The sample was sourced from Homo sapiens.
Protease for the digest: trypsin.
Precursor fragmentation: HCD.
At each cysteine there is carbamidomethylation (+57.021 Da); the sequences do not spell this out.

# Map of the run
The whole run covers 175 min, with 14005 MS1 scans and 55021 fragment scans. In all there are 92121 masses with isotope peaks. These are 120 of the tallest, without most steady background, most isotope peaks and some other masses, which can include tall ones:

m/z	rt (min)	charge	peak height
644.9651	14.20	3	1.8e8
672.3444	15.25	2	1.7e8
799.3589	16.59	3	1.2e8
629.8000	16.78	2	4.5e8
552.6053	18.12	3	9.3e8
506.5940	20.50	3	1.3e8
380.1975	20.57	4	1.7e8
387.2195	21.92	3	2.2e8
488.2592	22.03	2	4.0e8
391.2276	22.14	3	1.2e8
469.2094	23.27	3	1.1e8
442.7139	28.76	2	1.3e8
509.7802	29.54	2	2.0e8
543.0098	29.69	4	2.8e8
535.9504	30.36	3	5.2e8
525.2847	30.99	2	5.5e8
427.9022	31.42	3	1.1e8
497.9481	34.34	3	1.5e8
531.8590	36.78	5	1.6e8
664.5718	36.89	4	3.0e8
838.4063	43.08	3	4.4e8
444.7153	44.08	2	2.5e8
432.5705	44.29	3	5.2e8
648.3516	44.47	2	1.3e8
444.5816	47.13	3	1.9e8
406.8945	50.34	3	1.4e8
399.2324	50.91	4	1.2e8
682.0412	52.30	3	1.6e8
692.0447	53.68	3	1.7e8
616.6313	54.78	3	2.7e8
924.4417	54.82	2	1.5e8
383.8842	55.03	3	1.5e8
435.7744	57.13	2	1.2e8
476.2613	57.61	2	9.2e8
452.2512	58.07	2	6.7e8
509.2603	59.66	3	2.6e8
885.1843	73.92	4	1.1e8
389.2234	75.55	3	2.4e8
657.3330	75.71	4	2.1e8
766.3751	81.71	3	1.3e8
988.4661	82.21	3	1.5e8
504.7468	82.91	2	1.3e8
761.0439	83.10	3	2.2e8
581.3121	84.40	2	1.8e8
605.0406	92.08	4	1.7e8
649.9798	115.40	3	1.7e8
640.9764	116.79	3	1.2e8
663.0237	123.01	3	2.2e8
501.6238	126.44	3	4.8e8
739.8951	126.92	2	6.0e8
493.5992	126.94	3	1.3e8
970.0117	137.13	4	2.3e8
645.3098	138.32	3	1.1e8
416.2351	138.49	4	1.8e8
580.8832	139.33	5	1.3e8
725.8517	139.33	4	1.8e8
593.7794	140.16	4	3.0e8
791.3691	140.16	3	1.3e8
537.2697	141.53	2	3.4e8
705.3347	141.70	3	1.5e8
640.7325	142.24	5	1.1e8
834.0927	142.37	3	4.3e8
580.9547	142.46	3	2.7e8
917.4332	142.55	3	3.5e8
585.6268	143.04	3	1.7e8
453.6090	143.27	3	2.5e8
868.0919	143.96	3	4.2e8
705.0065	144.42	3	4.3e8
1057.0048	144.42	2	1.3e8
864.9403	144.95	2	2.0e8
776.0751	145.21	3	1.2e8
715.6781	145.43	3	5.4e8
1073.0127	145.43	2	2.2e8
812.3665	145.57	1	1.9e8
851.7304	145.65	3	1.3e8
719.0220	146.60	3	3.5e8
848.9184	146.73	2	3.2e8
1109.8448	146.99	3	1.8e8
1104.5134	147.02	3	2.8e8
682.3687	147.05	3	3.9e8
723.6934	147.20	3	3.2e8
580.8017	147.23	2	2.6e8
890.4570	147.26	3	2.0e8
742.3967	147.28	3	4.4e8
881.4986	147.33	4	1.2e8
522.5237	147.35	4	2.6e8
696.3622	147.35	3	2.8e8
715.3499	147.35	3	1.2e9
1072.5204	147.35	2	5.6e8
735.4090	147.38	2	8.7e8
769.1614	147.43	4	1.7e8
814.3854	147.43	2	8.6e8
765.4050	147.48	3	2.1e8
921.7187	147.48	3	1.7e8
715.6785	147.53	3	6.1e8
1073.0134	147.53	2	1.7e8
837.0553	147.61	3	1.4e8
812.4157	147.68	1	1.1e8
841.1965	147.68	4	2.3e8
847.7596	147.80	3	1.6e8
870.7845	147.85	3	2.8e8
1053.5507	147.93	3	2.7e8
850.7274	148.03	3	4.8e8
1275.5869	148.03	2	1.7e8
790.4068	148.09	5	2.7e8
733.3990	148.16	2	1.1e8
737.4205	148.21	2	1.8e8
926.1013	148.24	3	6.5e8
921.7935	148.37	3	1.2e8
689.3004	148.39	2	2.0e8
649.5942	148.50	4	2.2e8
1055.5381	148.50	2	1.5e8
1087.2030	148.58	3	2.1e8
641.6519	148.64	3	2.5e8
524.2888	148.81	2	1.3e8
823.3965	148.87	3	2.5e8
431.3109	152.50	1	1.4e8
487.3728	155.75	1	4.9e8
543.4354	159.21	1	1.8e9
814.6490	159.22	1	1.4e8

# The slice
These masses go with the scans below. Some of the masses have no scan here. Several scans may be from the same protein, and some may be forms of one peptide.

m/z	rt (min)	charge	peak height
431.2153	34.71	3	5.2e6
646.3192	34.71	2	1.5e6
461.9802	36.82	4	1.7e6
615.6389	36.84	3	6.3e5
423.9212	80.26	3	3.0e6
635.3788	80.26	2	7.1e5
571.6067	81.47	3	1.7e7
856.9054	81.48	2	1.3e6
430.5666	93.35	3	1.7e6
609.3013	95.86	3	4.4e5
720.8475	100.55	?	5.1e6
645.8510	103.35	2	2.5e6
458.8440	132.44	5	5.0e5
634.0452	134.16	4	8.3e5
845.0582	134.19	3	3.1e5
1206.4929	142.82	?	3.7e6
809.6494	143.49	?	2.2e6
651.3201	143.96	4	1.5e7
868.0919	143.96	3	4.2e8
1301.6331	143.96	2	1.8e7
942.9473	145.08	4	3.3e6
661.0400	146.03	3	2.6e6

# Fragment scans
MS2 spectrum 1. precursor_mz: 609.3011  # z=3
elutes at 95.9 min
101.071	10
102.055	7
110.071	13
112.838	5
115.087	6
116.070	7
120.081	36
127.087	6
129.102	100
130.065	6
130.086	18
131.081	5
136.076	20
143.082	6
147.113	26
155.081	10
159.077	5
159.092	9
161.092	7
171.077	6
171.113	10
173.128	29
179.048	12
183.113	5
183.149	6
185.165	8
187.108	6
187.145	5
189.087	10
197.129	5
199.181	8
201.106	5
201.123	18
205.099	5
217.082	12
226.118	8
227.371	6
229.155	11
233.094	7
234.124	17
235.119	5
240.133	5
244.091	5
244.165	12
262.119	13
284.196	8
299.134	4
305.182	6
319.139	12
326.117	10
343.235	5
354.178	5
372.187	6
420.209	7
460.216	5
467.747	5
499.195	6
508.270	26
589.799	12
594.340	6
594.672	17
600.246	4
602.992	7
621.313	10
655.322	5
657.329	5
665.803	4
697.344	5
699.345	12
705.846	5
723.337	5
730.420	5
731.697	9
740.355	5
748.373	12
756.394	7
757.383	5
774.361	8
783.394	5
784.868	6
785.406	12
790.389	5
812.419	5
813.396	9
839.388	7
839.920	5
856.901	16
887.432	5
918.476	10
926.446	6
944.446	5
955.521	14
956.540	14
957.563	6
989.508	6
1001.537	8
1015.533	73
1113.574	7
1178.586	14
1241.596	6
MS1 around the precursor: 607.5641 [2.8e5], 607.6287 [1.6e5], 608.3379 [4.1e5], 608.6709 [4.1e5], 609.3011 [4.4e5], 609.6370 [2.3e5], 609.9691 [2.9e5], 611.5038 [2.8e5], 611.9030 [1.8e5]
First choice: LSGGTTMYPGIADRMQK (confidence 0.99)
Protein: Actin, cytoplasmic 2 (ACTG1, P63261) (or a close relative)
Annotation: imm. Q = 101.07 | y1-H2O = 129.10 | y1-NH3 = 130.09 | imm. Y = 136.08 | y1 = 147.11 | a2 = 173.13 | b2-H2O = 183.11 | b2 = 201.12 | b3-H2O = 240.13 | y9++ = 508.27 | y10++ = 589.80 | y11++ = 655.32 | y12-NH3++ = 697.34 | y12++ = 705.85 | y6 = 748.37 | y14++ = 784.87 | y15++ = 813.40 | y16++ = 856.90 | y8 = 918.48 | y9 = 1015.53 | y10 = 1178.59

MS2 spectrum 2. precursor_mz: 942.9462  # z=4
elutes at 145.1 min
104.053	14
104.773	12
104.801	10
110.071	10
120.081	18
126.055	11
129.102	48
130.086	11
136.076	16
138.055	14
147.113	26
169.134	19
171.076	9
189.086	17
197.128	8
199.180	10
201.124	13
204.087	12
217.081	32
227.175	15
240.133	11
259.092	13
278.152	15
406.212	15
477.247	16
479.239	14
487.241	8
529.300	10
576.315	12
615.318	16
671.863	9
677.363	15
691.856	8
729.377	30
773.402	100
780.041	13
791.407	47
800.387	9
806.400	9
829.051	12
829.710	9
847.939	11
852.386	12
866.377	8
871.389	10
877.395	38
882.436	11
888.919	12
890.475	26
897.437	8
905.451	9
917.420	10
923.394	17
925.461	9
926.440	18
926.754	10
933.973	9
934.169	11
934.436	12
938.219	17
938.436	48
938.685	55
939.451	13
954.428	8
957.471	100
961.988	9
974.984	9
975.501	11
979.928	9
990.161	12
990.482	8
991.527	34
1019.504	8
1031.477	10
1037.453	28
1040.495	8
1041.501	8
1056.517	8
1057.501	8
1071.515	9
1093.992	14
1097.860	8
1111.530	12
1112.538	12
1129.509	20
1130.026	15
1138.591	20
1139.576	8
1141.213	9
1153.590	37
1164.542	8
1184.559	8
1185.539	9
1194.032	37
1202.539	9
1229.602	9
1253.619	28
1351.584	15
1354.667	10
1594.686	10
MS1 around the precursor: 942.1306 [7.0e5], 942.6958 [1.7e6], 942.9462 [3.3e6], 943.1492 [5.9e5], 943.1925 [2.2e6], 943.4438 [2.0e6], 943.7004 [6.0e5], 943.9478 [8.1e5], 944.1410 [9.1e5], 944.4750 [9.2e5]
First choice: SEMESLQRQFDQDHNLDLAEKDFTVNTVAGAMK isolated at M+1 (confidence 0.99)
Protein: Rho GTPase-activating protein 35 (ARHGAP35, Q9NRY4)
Annotation: imm. M = 104.05 | imm. H = 110.07 | imm. F = 120.08 | y1-H2O = 129.10 | y1-NH3 = 130.09 | y1 = 147.11 | a2 = 189.09 | int. SL = 201.12 | b2 = 217.08 | y2 = 278.15 | y4 = 406.21 | y5 = 477.25 | y6 = 576.32 | y7 = 677.36 | y8-H2O = 773.40 | y8 = 791.41 | y22+++ = 806.40 | y16++ = 847.94 | b14++ = 866.38 | b22+++ = 877.40 | y9 = 890.48 | y17++ = 905.45 | b15++ = 923.39 | parent-NH3++++ = 938.44 | parent-NH3++++ M+1 = 938.69 | y18++ = 961.99 | b16++ = 979.93 | y10 = 991.53 | b17++ = 1037.45 | b18++ = 1093.99 | b28+++ = 1097.86 | b19++ = 1129.51 | y11 = 1138.59 | y31+++ = 1184.56 | b20++ = 1194.03 | y12 = 1253.62 | b11 = 1351.58 | b13 = 1594.69

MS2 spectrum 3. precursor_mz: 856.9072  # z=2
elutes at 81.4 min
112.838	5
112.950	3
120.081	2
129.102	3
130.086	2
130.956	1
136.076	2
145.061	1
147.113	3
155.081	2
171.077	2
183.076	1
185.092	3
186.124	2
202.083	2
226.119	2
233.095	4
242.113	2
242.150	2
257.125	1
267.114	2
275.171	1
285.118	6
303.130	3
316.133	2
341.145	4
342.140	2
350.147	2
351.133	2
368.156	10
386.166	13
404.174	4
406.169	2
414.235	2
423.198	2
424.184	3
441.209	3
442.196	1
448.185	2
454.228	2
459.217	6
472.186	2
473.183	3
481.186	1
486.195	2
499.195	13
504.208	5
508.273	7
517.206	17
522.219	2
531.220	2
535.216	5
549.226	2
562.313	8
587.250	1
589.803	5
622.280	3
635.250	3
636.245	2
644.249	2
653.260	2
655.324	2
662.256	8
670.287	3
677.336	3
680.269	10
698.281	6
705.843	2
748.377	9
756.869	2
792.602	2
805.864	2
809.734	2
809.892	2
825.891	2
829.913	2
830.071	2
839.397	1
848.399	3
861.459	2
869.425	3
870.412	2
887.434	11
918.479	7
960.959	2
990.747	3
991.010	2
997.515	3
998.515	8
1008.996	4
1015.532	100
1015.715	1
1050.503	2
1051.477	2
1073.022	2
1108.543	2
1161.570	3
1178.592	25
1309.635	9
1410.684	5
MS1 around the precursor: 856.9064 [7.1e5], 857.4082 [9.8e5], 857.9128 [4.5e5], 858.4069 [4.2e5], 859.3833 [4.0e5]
Compared with scan 1, the neutral mass is about 113.08 Da lighter. Recurring here: scan 1's y6, y8, y9, y9++, y10, y10++, y11++ and y12++.
First choice: SGGTTMYPGIADRMQK (confidence 0.99)
Protein: Actin, cytoplasmic 2 (ACTG1, P63261) (or a close relative)
Annotation: y1-H2O = 129.10 | y1-NH3 = 130.09 | imm. Y = 136.08 | b2 = 145.06 | y1 = 147.11 | int. PG = 155.08 | b3 = 202.08 | int. TM = 233.10 | int. GIA = 242.15 | y2 = 275.17 | b4-H2O = 285.12 | b4 = 303.13 | b5-H2O = 386.17 | b5 = 404.17 | int. PGIAD = 454.23 | y9++ = 508.27 | b6-H2O = 517.21 | b6 = 535.22 | y4 = 562.31 | y10++ = 589.80 | y11++ = 655.32 | a7 = 670.29 | y5 = 677.34 | b7-H2O = 680.27 | b7 = 698.28 | y12++ = 705.84 | y6 = 748.38 | parent-NH3++ = 848.40 | y7 = 861.46 | y8 = 918.48 | y9-H2O = 997.52 | y9-NH3 = 998.52 | y9 = 1015.53 | y10-NH3 = 1161.57 | y10 = 1178.59 | y11 = 1309.64 | y12 = 1410.68

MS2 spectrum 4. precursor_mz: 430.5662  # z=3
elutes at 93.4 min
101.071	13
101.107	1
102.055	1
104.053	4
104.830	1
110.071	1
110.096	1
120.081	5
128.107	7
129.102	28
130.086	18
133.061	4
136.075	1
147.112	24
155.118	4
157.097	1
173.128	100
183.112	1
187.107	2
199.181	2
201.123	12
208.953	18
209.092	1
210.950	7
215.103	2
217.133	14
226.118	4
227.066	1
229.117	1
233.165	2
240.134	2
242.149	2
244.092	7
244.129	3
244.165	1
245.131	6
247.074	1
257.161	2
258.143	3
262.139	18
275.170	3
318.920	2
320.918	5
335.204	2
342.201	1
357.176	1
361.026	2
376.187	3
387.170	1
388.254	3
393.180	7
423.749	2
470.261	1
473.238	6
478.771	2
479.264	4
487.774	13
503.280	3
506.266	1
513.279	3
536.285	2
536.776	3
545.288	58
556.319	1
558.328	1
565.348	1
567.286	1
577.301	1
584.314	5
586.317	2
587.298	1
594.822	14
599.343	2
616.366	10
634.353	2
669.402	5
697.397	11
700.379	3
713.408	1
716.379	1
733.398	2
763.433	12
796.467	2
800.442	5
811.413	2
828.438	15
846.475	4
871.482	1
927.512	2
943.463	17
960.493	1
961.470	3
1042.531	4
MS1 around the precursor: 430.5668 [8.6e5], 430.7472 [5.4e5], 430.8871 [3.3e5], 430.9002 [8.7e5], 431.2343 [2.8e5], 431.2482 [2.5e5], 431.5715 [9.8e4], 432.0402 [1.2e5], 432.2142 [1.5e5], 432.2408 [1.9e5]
First choice: TVDQIRAIMDK (confidence 0.99)
Protein: Elongation factor 2 (EEF2, P13639)
Annotation: imm. Q = 101.07 | imm. K = 101.11 | imm. M = 104.05 | y1-H2O = 129.10 | y1-NH3 = 130.09 | y1 = 147.11 | a2 = 173.13 | b2-H2O = 183.11 | int. VD-CO = 187.11 | b2 = 201.12 | int. VD = 215.10 | int. QI = 242.15 | int. DQ = 244.09 | y2-H2O = 244.13 | int. IM = 245.13 | int. MD = 247.07 | y2 = 262.14 | int. DQI = 357.18 | y3 = 393.18 | y7++ = 423.75 | y8-H2O++ = 478.77 | y8-NH3++ = 479.26 | y8++ = 487.77 | y4 = 506.27 | int. DQIR = 513.28 | y9-H2O++ = 536.29 | y9-NH3++ = 536.78 | y9++ = 545.29 | y5 = 577.30 | y10++ = 594.82 | y6-NH3 = 716.38 | y6 = 733.40

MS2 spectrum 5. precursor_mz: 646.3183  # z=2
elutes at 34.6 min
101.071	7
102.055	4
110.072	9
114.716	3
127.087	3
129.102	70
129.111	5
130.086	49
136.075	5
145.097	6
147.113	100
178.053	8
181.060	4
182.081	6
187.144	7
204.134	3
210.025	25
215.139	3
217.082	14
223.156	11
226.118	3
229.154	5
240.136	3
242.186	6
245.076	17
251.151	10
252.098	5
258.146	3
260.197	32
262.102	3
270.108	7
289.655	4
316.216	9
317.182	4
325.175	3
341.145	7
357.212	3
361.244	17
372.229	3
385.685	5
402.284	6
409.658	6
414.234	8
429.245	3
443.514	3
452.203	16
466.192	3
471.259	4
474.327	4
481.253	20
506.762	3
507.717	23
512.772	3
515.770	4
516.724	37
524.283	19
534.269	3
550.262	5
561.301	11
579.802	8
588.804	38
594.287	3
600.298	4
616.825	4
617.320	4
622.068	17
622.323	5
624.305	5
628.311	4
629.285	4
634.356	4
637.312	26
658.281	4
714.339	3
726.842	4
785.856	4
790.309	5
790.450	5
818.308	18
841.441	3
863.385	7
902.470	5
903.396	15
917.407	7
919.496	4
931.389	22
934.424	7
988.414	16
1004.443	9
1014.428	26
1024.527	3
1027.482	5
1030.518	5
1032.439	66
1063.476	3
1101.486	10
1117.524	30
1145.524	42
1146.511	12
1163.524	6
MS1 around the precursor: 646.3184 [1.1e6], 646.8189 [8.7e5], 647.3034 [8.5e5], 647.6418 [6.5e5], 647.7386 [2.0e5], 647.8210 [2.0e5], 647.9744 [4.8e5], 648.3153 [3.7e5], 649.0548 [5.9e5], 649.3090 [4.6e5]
First choice: DEQERCITIK (confidence 0.99)
Protein: Elongation factor 2 (EEF2, P13639)
Annotation: imm. Q = 101.07 | imm. E = 102.06 | y1-H2O = 129.10 | y1-NH3 = 130.09 | y1 = 147.11 | int. IT-CO = 187.14 | int. IT = 215.14 | a2 = 217.08 | y2-H2O = 242.19 | b2 = 245.08 | y2 = 260.20 | y3 = 361.24 | b6++ = 409.66 | y4 = 474.33 | b8-H2O++ = 507.72 | y8-NH3++ = 515.77 | b8++ = 516.72 | y8++ = 524.28 | y9-H2O++ = 579.80 | y9++ = 588.80 | y5 = 634.36 | parent-H2O++ = 637.31 | b5 = 658.28 | a6 = 790.31 | b6 = 818.31 | y7-NH3 = 902.47 | a7 = 903.40 | y7 = 919.50 | b7 = 931.39 | a8 = 1004.44 | b8-H2O = 1014.43 | b8 = 1032.44 | a9 = 1117.52 | b9 = 1145.52

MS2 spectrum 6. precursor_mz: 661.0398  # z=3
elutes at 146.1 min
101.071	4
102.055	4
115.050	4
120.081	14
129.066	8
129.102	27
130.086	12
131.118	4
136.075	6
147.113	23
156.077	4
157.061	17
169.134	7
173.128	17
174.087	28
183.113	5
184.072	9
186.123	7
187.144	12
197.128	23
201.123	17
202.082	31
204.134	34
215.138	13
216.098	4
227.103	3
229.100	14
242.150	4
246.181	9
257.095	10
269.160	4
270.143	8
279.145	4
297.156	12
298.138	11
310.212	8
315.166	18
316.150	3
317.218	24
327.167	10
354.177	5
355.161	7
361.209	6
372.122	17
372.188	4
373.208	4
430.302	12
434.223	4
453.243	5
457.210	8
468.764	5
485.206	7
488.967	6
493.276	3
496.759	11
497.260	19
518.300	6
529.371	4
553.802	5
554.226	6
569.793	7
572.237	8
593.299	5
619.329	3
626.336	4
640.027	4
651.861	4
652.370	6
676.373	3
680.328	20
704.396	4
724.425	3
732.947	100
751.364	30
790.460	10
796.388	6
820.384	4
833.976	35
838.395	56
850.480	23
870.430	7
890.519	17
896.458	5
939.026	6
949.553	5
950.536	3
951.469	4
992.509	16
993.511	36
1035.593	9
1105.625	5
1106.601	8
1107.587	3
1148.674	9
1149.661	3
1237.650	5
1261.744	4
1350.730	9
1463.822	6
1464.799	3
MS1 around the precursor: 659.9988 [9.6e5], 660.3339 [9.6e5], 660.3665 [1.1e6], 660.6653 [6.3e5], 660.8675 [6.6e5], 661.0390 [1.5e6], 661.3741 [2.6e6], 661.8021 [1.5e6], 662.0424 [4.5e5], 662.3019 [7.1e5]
First choice: NSLSDPNIDRINLVILGK (confidence 0.99)
Protein: Rho GTPase-activating protein 35 (ARHGAP35, Q9NRY4)
Annotation: y1-H2O = 129.10 | y1-NH3 = 130.09 | y1 = 147.11 | a2 = 174.09 | b2-H2O = 184.07 | y2-H2O = 186.12 | b2 = 202.08 | y2 = 204.13 | b3-H2O = 297.16 | b3-NH3 = 298.14 | b3 = 315.17 | int. LSD = 316.15 | y3 = 317.22 | y4 = 430.30 | y5 = 529.37 | y13++ = 732.95 | y14++ = 790.46 | y15++ = 833.98 | y16++ = 890.52

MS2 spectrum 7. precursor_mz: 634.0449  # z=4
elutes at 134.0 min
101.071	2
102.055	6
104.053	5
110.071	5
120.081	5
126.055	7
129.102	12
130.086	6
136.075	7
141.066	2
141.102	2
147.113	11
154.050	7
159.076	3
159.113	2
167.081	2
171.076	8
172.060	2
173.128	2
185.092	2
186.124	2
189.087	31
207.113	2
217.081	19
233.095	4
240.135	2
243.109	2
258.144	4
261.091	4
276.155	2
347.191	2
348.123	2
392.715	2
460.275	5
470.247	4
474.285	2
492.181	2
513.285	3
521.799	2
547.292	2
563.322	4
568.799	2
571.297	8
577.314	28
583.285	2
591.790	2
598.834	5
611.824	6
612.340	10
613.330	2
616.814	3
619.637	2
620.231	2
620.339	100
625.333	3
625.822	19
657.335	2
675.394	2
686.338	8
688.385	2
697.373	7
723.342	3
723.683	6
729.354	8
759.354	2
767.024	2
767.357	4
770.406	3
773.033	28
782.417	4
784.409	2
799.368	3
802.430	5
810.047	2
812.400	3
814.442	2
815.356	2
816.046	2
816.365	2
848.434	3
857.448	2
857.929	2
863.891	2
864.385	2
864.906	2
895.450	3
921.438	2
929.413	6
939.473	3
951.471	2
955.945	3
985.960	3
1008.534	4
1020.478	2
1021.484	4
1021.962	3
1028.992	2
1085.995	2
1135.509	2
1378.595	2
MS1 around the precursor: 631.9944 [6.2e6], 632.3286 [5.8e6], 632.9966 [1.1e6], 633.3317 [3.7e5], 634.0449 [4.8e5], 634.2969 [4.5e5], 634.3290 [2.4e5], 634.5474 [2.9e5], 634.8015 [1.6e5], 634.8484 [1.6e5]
First choice: SEMESLQRQFDQDHNLDLAEK (confidence 0.99)
Protein: Rho GTPase-activating protein 35 (ARHGAP35, Q9NRY4)
Annotation: imm. Q = 101.07 | imm. E = 102.06 | imm. M = 104.05 | imm. H = 110.07 | imm. F = 120.08 | y1-H2O = 129.10 | y1-NH3 = 130.09 | y1 = 147.11 | a2 = 189.09 | b2 = 217.08 | y2-H2O = 258.14 | y2 = 276.16 | y3 = 347.19 | b3 = 348.12 | y7-H2O++ = 392.72 | y4 = 460.28 | y8++ = 470.25 | y10++ = 591.79 | y15+++ = 619.64 | y16+++ = 657.34 | y17+++ = 686.34 | y6 = 688.39 | y18+++ = 729.35 | y19+++ = 773.03 | y7 = 802.43 | y20+++ = 816.05

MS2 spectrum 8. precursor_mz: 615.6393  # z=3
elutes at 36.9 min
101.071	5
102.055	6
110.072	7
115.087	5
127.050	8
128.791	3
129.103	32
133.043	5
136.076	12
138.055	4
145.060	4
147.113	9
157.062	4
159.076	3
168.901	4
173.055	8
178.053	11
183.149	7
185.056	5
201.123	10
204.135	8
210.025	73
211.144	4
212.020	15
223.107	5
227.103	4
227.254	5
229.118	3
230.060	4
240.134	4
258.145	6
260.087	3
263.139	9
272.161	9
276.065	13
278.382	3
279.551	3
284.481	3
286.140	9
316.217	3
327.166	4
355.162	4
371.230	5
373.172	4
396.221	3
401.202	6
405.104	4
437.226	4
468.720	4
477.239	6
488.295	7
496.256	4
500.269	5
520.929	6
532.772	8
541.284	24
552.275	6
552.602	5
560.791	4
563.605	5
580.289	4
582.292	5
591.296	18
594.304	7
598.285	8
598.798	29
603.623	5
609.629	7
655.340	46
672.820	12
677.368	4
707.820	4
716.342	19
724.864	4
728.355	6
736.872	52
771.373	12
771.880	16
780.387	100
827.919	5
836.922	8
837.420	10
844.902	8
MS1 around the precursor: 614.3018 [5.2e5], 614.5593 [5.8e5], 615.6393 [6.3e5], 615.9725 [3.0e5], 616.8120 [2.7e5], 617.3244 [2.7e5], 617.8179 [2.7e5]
First choice: GDLSYLDQGHRDGQRK (confidence 0.99)
Protein: Rho GTPase-activating protein 35 (ARHGAP35, Q9NRY4)
Annotation: imm. Q = 101.07 | imm. H = 110.07 | y1-H2O = 129.10 | imm. Y = 136.08 | a2 = 145.06 | y1 = 147.11 | b2 = 173.06 | int. LS = 201.12 | int. DL = 229.12 | a3 = 258.15 | b3 = 286.14 | b4-H2O = 355.16 | b4 = 373.17 | y4 = 488.30 | y9-NH3++ = 532.77 | y9++ = 541.28 | y10++ = 598.80 | parent-H2O+++ = 609.63 | y11++ = 655.34 | b13++ = 707.82 | y12-NH3++ = 728.36 | y12++ = 736.87 | y13-NH3++ = 771.88 | y13++ = 780.39 | y14-H2O++ = 827.92 | y14++ = 836.92 | y14++ M+1 = 837.42

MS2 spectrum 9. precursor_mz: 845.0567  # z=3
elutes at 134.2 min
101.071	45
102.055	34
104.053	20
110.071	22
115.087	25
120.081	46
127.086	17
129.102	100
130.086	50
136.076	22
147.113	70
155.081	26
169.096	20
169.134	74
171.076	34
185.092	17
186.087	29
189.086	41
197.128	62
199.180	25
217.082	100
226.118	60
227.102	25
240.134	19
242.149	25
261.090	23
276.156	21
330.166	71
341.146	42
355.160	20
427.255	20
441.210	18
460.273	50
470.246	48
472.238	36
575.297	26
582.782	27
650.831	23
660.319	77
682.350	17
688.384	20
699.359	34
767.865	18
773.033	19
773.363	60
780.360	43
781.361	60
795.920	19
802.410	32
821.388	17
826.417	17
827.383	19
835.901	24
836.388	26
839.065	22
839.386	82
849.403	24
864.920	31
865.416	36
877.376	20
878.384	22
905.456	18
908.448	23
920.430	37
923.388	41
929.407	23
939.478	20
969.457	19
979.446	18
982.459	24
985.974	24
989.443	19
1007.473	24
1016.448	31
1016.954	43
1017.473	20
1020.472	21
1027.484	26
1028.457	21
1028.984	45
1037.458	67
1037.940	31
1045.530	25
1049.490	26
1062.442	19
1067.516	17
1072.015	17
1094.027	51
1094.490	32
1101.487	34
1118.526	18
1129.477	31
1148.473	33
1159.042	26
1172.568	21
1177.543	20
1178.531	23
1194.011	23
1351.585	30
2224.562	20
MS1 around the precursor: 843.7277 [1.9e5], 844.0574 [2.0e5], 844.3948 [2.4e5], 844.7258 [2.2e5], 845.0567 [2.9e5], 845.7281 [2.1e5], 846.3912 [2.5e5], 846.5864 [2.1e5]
The same neutral mass as scan 7, at another charge and at about the same time. Recurring here: scan 7's b2, y1, y2, y4, y6, y8++ and y19+++.
First choice: SEMESLQRQFDQDHNLDLAEK (confidence 0.90)
Protein: Rho GTPase-activating protein 35 (ARHGAP35, Q9NRY4)
Annotation: imm. Q = 101.07 | imm. E = 102.06 | imm. M = 104.05 | imm. H = 110.07 | imm. F = 120.08 | y1-H2O = 129.10 | y1-NH3 = 130.09 | y1 = 147.11 | a2 = 189.09 | b2 = 217.08 | y2 = 276.16 | y3-NH3 = 330.17 | y4 = 460.27 | y8++ = 470.25 | y5 = 575.30 | y10-H2O++ = 582.78 | y6 = 688.38 | y19+++ = 773.03 | parent-H2O+++ = 839.07 | parent-NH3+++ = 839.39 | y14++ = 864.92 | y14++ M+1 = 865.42 | y15-NH3++ = 920.43 | b15++ = 923.39 | y8 = 939.48 | y17-NH3++ = 1020.47 | b17-H2O++ = 1028.46 | y17++ = 1028.98 | b17++ = 1037.46 | y19++ = 1159.04 | b20++ = 1194.01 | b11 = 1351.59

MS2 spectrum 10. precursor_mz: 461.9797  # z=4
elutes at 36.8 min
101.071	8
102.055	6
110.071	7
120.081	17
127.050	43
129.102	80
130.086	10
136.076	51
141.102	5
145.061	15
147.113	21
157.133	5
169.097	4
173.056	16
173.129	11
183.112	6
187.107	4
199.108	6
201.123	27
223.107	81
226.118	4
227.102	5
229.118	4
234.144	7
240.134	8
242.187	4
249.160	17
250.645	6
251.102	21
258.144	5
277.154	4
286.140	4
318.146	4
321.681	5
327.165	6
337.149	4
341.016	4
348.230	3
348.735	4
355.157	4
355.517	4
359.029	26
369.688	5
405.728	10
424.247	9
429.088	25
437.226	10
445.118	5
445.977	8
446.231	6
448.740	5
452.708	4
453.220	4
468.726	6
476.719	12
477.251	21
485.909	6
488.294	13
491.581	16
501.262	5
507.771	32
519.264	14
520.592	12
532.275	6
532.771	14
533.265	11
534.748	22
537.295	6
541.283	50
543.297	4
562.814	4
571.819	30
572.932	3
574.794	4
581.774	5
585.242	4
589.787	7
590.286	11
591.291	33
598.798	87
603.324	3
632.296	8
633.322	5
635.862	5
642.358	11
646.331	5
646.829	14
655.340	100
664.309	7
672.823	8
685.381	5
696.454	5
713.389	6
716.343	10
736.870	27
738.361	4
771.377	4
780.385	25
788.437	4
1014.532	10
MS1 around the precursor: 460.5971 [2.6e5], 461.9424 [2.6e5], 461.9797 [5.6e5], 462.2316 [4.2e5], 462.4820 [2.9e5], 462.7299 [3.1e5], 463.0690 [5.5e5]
The same neutral mass as scan 8, in a different charge state and at about the same time. The peaks in common include scan 8's b3, y1, y4, y9++, y10++, y11++, y12++ and y13++.
First choice: GDLSYLDQGHRDGQRK (confidence 0.99)
Protein: Rho GTPase-activating protein 35 (ARHGAP35, Q9NRY4)
Annotation: imm. Q = 101.07 | imm. H = 110.07 | y1-H2O = 129.10 | y1-NH3 = 130.09 | imm. Y = 136.08 | a2 = 145.06 | y1 = 147.11 | b2 = 173.06 | int. LS-CO = 173.13 | int. LS-H2O = 183.11 | int. LS = 201.12 | int. SY-CO = 223.11 | int. DL = 229.12 | int. YL-CO = 249.16 | int. SY = 251.10 | a3 = 258.14 | int. YL = 277.15 | b3 = 286.14 | b4-H2O = 355.16 | y11+++ = 437.23 | y7++ = 448.74 | y8++ = 477.25 | y4 = 488.29 | y12+++ = 491.58 | y13+++ = 520.59 | y9-H2O++ = 532.28 | y9-NH3++ = 532.77 | y9++ = 541.28 | y10-H2O++ = 589.79 | y10-NH3++ = 590.29 | y10++ = 598.80 | y5 = 603.32 | y11-H2O++ = 646.33 | y11-NH3++ = 646.83 | y11++ = 655.34 | y12++ = 736.87 | y13-H2O++ = 771.38 | y13++ = 780.39

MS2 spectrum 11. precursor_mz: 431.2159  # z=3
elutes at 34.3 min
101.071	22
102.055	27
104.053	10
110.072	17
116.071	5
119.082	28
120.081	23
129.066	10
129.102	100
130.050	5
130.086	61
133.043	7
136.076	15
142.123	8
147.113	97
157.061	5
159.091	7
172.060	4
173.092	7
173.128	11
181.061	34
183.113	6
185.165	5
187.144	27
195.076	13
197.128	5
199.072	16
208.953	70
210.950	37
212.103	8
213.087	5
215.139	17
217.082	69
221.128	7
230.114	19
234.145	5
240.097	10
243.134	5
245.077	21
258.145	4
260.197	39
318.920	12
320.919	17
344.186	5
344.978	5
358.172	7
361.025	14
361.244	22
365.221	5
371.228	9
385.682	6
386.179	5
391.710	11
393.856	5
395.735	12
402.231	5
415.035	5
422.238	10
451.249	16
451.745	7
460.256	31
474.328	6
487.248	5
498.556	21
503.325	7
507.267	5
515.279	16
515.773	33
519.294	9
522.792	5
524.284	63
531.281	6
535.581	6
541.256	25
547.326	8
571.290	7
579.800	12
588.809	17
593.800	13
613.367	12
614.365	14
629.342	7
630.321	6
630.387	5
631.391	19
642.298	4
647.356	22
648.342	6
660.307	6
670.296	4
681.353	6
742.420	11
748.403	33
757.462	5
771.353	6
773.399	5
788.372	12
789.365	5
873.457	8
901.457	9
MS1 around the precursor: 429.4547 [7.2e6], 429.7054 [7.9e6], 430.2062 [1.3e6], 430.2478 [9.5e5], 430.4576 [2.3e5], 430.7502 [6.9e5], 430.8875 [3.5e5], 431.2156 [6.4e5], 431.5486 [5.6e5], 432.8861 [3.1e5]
The same neutral mass as scan 5, at another charge and at about the same time. Shared peaks include scan 5's b2, y1, y2, y3, y4, y8++ and y9++.
First choice: DEQERCITIK (confidence 0.99)
Protein: Elongation factor 2 (EEF2, P13639)
Annotation: imm. Q = 101.07 | imm. E = 102.06 | y1-H2O = 129.10 | y1-NH3 = 130.09 | imm. C(cam) = 133.04 | y1 = 147.11 | a2 = 217.08 | b2 = 245.08 | y2 = 260.20 | y3 = 361.24 | y6++ = 395.74 | y7-H2O++ = 451.25 | y7-NH3++ = 451.75 | y7++ = 460.26 | y4 = 474.33 | y8-H2O++ = 515.28 | y8-NH3++ = 515.77 | y8++ = 524.28 | y9-H2O++ = 579.80 | y9++ = 588.81

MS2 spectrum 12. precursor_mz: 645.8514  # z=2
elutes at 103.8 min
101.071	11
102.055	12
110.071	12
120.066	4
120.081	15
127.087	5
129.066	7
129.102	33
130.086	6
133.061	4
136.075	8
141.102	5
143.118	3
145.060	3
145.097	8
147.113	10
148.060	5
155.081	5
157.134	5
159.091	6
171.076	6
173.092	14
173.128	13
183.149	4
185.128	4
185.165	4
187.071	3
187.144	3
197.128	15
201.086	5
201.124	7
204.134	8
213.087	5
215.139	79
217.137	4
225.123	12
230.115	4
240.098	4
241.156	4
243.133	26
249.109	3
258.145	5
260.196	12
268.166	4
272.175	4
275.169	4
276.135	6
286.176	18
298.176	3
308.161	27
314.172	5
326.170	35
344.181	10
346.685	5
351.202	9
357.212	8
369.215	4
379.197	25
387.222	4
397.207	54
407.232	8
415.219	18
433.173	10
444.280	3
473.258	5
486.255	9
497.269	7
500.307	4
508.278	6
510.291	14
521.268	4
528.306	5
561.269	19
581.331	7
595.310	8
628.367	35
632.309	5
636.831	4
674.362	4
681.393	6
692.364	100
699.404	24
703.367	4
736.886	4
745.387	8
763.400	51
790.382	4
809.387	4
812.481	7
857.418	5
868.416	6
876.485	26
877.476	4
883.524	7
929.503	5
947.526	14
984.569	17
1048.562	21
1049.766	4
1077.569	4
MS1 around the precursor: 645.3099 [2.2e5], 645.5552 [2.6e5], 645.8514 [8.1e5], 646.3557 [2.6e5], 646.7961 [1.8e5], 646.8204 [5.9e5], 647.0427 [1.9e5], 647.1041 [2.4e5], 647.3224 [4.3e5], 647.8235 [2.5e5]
First choice: EITALAPSTM(+15.99)KI (confidence 0.99)
Protein: Actin, cytoplasmic 2 (ACTG1, P63261) (or a close relative)
Annotation: a1 = 102.06 | int. TA-CO = 145.10 | int. TA-H2O = 155.08 | int. AL-CO = 157.13 | int. TA = 173.09 | int. AL = 185.13 | a2 = 215.14 | b2-H2O = 225.12 | b2 = 243.13 | y2 = 260.20 | int. ITA-H2O = 268.17 | int. M(+15.99)K = 276.14 | int. ITA = 286.18 | b3-H2O = 326.17 | b3 = 344.18 | y6++ = 346.69 | int. TALA = 357.21 | int. LAPS = 369.22 | a4 = 387.22 | b4-H2O = 397.21 | y3 = 407.23 | b4 = 415.22 | int. PSTM(+15.99) = 433.17 | y4-CH4SO = 444.28 | a5 = 500.31 | y4 = 508.28 | b5-H2O = 510.29 | b5 = 528.31 | int. PSTM(+15.99)K = 561.27 | y11++ = 581.33 | y5 = 595.31 | y6-CH4SO = 628.37 | y6 = 692.36 | y7-CH4SO = 699.40 | y7-H2O = 745.39 | y7 = 763.40 | y8-CH4SO = 812.48 | y8 = 876.49 | y9-CH4SO = 883.52 | y9-H2O = 929.50 | y9 = 947.53 | y10-CH4SO = 984.57 | y10 = 1048.56

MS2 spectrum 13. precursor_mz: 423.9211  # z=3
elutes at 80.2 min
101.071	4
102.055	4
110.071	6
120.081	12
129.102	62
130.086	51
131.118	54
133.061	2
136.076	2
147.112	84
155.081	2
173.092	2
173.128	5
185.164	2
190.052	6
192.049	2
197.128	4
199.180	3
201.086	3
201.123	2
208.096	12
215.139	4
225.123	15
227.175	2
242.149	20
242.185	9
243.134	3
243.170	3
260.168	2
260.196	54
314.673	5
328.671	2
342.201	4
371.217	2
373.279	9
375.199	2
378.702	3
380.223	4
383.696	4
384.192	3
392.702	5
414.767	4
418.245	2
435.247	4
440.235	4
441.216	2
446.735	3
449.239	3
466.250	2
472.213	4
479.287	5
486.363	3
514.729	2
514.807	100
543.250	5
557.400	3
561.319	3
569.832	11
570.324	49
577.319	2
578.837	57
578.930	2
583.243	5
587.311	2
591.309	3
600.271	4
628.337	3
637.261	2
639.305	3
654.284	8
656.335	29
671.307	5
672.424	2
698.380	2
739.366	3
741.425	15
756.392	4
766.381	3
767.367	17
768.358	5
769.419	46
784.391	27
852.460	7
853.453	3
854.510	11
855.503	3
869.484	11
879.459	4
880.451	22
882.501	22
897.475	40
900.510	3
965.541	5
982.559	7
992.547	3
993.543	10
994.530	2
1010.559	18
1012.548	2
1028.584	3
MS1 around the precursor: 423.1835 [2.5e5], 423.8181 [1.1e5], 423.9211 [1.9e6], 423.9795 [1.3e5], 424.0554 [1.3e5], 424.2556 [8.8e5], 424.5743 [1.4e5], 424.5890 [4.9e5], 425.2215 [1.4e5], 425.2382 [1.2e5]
First choice: LQAERDALILK (confidence 0.99)
Protein: Rho GTPase-activating protein 35 (ARHGAP35, Q9NRY4)
Annotation: imm. Q = 101.07 | imm. E = 102.06 | y1-H2O = 129.10 | y1-NH3 = 130.09 | y1 = 147.11 | int. AE-CO = 173.09 | int. LI-CO = 199.18 | int. AE = 201.09 | b2-NH3 = 225.12 | int. LI = 227.18 | b2 = 242.15 | y2-H2O = 242.19 | y2-NH3 = 243.17 | y2 = 260.20 | y3 = 373.28 | b7-H2O++ = 383.70 | b7++ = 392.70 | y7++ = 414.77 | parent-NH3+++ = 418.25 | b8-H2O++ = 440.24 | b8++ = 449.24 | int. AERD = 472.21 | y8++ = 479.29 | y4 = 486.36 | y9++ = 514.81 | y5 = 557.40 | y10-H2O++ = 569.83 | y10-NH3++ = 570.32 | y10++ = 578.84 | y6 = 672.42 | a7 = 756.39 | b7-H2O = 766.38 | b7-NH3 = 767.37 | b7 = 784.39 | a8 = 869.48 | b8-H2O = 879.46 | b8-NH3 = 880.45 | b8 = 897.48 | a9 = 982.56 | b9-H2O = 992.55 | b9 = 1010.56

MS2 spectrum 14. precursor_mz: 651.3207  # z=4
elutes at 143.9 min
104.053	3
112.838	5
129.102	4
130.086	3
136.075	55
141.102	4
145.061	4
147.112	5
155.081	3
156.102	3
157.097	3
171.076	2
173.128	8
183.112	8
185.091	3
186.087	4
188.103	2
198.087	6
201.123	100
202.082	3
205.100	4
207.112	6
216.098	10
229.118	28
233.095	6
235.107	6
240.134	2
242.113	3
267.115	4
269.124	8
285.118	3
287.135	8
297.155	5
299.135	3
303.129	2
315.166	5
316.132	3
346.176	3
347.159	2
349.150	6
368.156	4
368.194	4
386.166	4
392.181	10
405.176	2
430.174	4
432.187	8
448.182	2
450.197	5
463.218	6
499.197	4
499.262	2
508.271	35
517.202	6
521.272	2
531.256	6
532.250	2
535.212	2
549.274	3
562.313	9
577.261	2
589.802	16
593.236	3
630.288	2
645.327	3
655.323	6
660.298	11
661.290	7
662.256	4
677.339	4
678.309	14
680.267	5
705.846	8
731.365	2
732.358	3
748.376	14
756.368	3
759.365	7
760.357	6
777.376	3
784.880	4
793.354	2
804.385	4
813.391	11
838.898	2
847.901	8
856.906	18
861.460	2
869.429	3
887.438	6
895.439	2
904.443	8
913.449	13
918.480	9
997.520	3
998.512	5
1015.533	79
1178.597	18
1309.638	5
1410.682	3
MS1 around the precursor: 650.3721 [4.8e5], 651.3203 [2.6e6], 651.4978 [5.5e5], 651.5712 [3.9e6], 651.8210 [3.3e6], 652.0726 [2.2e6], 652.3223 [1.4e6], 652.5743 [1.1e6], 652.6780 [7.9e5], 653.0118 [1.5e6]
Compared with scan 1, this peptide measures about 776.37 Da heavier. The peaks in common include that scan's y9++, y10, y10++, y11++, y12++, y14++, y15++ and y16++.
First choice: DLYANTVLSGGTTMYPGIADRMQK (confidence 0.99)
Protein: Actin, cytoplasmic 2 (ACTG1, P63261) (or a close relative)
Annotation: imm. M = 104.05 | y1-H2O = 129.10 | y1-NH3 = 130.09 | imm. Y = 136.08 | int. SG = 145.06 | y1 = 147.11 | int. PG = 155.08 | int. AN = 186.09 | int. NT-CO = 188.10 | int. NT-H2O = 198.09 | a2 = 201.12 | int. SGG = 202.08 | int. TM-CO = 205.10 | int. YA-CO = 207.11 | int. NT = 216.10 | b2 = 229.12 | int. TM = 233.10 | int. YA = 235.11 | int. ANT-H2O = 269.12 | int. ANT = 287.14 | int. NTV-H2O = 297.16 | int. SGGT = 303.13 | int. NTV = 315.17 | int. YAN = 349.15 | b3 = 392.18 | int. YANT = 450.20 | b4 = 463.22 | y9-H2O++ = 499.26 | y9++ = 508.27 | y4 = 562.31 | b5 = 577.26 | y10++ = 589.80 | y11++ = 655.32 | b6-H2O = 660.30 | y5 = 677.34 | b6 = 678.31 | y12++ = 705.85 | y6 = 748.38 | y13++ = 756.37 | b7-H2O = 759.37 | b7-NH3 = 760.36 | b7 = 777.38 | y14++ = 784.88 | y15-H2O++ = 804.39 | y15++ = 813.39 | y16-H2O++ = 847.90 | y16++ = 856.91 | y7 = 861.46 | y17-H2O++ = 904.44 | y17++ = 913.45 | y8 = 918.48 | y9-H2O = 997.52 | y9-NH3 = 998.51 | y9 = 1015.53 | y10 = 1178.60 | y11 = 1309.64 | y12 = 1410.68

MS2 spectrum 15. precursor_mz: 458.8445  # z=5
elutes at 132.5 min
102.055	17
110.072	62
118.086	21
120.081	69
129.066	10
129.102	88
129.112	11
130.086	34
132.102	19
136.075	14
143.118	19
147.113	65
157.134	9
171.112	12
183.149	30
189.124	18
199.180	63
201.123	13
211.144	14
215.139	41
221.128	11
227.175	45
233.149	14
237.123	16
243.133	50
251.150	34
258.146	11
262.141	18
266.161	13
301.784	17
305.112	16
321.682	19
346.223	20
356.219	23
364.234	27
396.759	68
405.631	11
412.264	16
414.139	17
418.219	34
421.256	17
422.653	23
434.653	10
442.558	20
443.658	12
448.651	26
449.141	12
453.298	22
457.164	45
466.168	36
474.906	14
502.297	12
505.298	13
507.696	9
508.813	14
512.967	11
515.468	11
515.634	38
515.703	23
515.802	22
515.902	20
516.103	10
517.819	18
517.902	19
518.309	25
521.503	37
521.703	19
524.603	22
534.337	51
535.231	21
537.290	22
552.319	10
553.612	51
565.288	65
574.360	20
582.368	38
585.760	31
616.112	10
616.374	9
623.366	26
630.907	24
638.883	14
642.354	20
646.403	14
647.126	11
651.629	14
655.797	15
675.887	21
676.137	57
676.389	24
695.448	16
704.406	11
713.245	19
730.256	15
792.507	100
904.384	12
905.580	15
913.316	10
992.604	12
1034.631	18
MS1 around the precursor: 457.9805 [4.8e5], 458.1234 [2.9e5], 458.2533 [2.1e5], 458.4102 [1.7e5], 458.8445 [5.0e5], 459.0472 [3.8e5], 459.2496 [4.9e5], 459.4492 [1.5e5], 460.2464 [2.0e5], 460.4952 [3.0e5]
First choice: SSHCGSNNSVLLELPIGLHKK (confidence 0.99)
Protein: Rho GTPase-activating protein 35 (ARHGAP35, Q9NRY4)
Annotation: imm. E = 102.06 | imm. H = 110.07 | y1-H2O = 129.10 | y1-NH3 = 130.09 | y1 = 147.11 | int. LLE = 356.22 | y7++ = 396.76 | y3 = 412.26 | b8-NH3++ = 414.14 | int. IGLH = 421.26 | b8++ = 422.65 | y8++ = 453.30 | b9-H2O++ = 457.16 | b9++ = 466.17 | y9-H2O++ = 508.81 | b10++ = 515.70 | y9++ = 517.82 | int. PIGLH = 518.31 | y10++ = 574.36 | y5 = 582.37 | y11++ = 630.91 | int. PIGLHK = 646.40 | y6 = 695.45 | b7 = 730.26 | y7 = 792.51 | y8 = 905.58 | b9-H2O = 913.32 | y9 = 1034.63

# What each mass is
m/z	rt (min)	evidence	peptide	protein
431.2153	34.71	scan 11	DEQERCITIK	EEF2
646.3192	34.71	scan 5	DEQERCITIK	EEF2
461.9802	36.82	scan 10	GDLSYLDQGHRDGQRK	ARHGAP35
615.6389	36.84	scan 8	GDLSYLDQGHRDGQRK	ARHGAP35
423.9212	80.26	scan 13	LQAERDALILK	ARHGAP35
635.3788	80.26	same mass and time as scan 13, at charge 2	LQAERDALILK	ARHGAP35
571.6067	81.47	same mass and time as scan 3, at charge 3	SGGTTMYPGIADRMQK	ACTG1 (or a close relative)
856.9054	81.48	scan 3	SGGTTMYPGIADRMQK	ACTG1 (or a close relative)
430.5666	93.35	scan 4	TVDQIRAIMDK	EEF2
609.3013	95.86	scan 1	LSGGTTMYPGIADRMQK	ACTG1 (or a close relative)
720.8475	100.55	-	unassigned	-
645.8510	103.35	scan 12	EITALAPSTM(+15.99)KI	ACTG1 (or a close relative)
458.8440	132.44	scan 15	SSHCGSNNSVLLELPIGLHKK	ARHGAP35
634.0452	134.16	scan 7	SEMESLQRQFDQDHNLDLAEK	ARHGAP35
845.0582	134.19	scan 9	SEMESLQRQFDQDHNLDLAEK	ARHGAP35
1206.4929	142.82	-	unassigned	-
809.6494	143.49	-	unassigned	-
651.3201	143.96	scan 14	DLYANTVLSGGTTMYPGIADRMQK	ACTG1 (or a close relative)
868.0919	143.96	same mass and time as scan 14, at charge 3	DLYANTVLSGGTTMYPGIADRMQK	ACTG1 (or a close relative)
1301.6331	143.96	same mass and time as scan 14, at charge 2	DLYANTVLSGGTTMYPGIADRMQK	ACTG1 (or a close relative)
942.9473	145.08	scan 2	SEMESLQRQFDQDHNLDLAEKDFTVNTVAGAMK isolated at M+1	ARHGAP35
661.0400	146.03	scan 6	NSLSDPNIDRINLVILGK	ARHGAP35

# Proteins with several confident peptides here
- Scans 1, 3, 12 and 14: 4 peptides of Actin, cytoplasmic 2 (ACTG1, P63261). These scans cover residues 292-327 of its 375 residues. Each could also come from a close relative.
- Scans 2, 6, 7, 8, 9, 10, 13 and 15: 6 peptides of Rho GTPase-activating protein 35 (ARHGAP35, Q9NRY4). These scans cover residues 536-546, 588-605, 811-831, 1054-1069 and 1290-1322 of its 1499 residues.
- Scans 4, 5 and 11: 2 peptides of Elongation factor 2 (EEF2, P13639). These scans cover residues 5-15 and 62-71 of its 858 residues.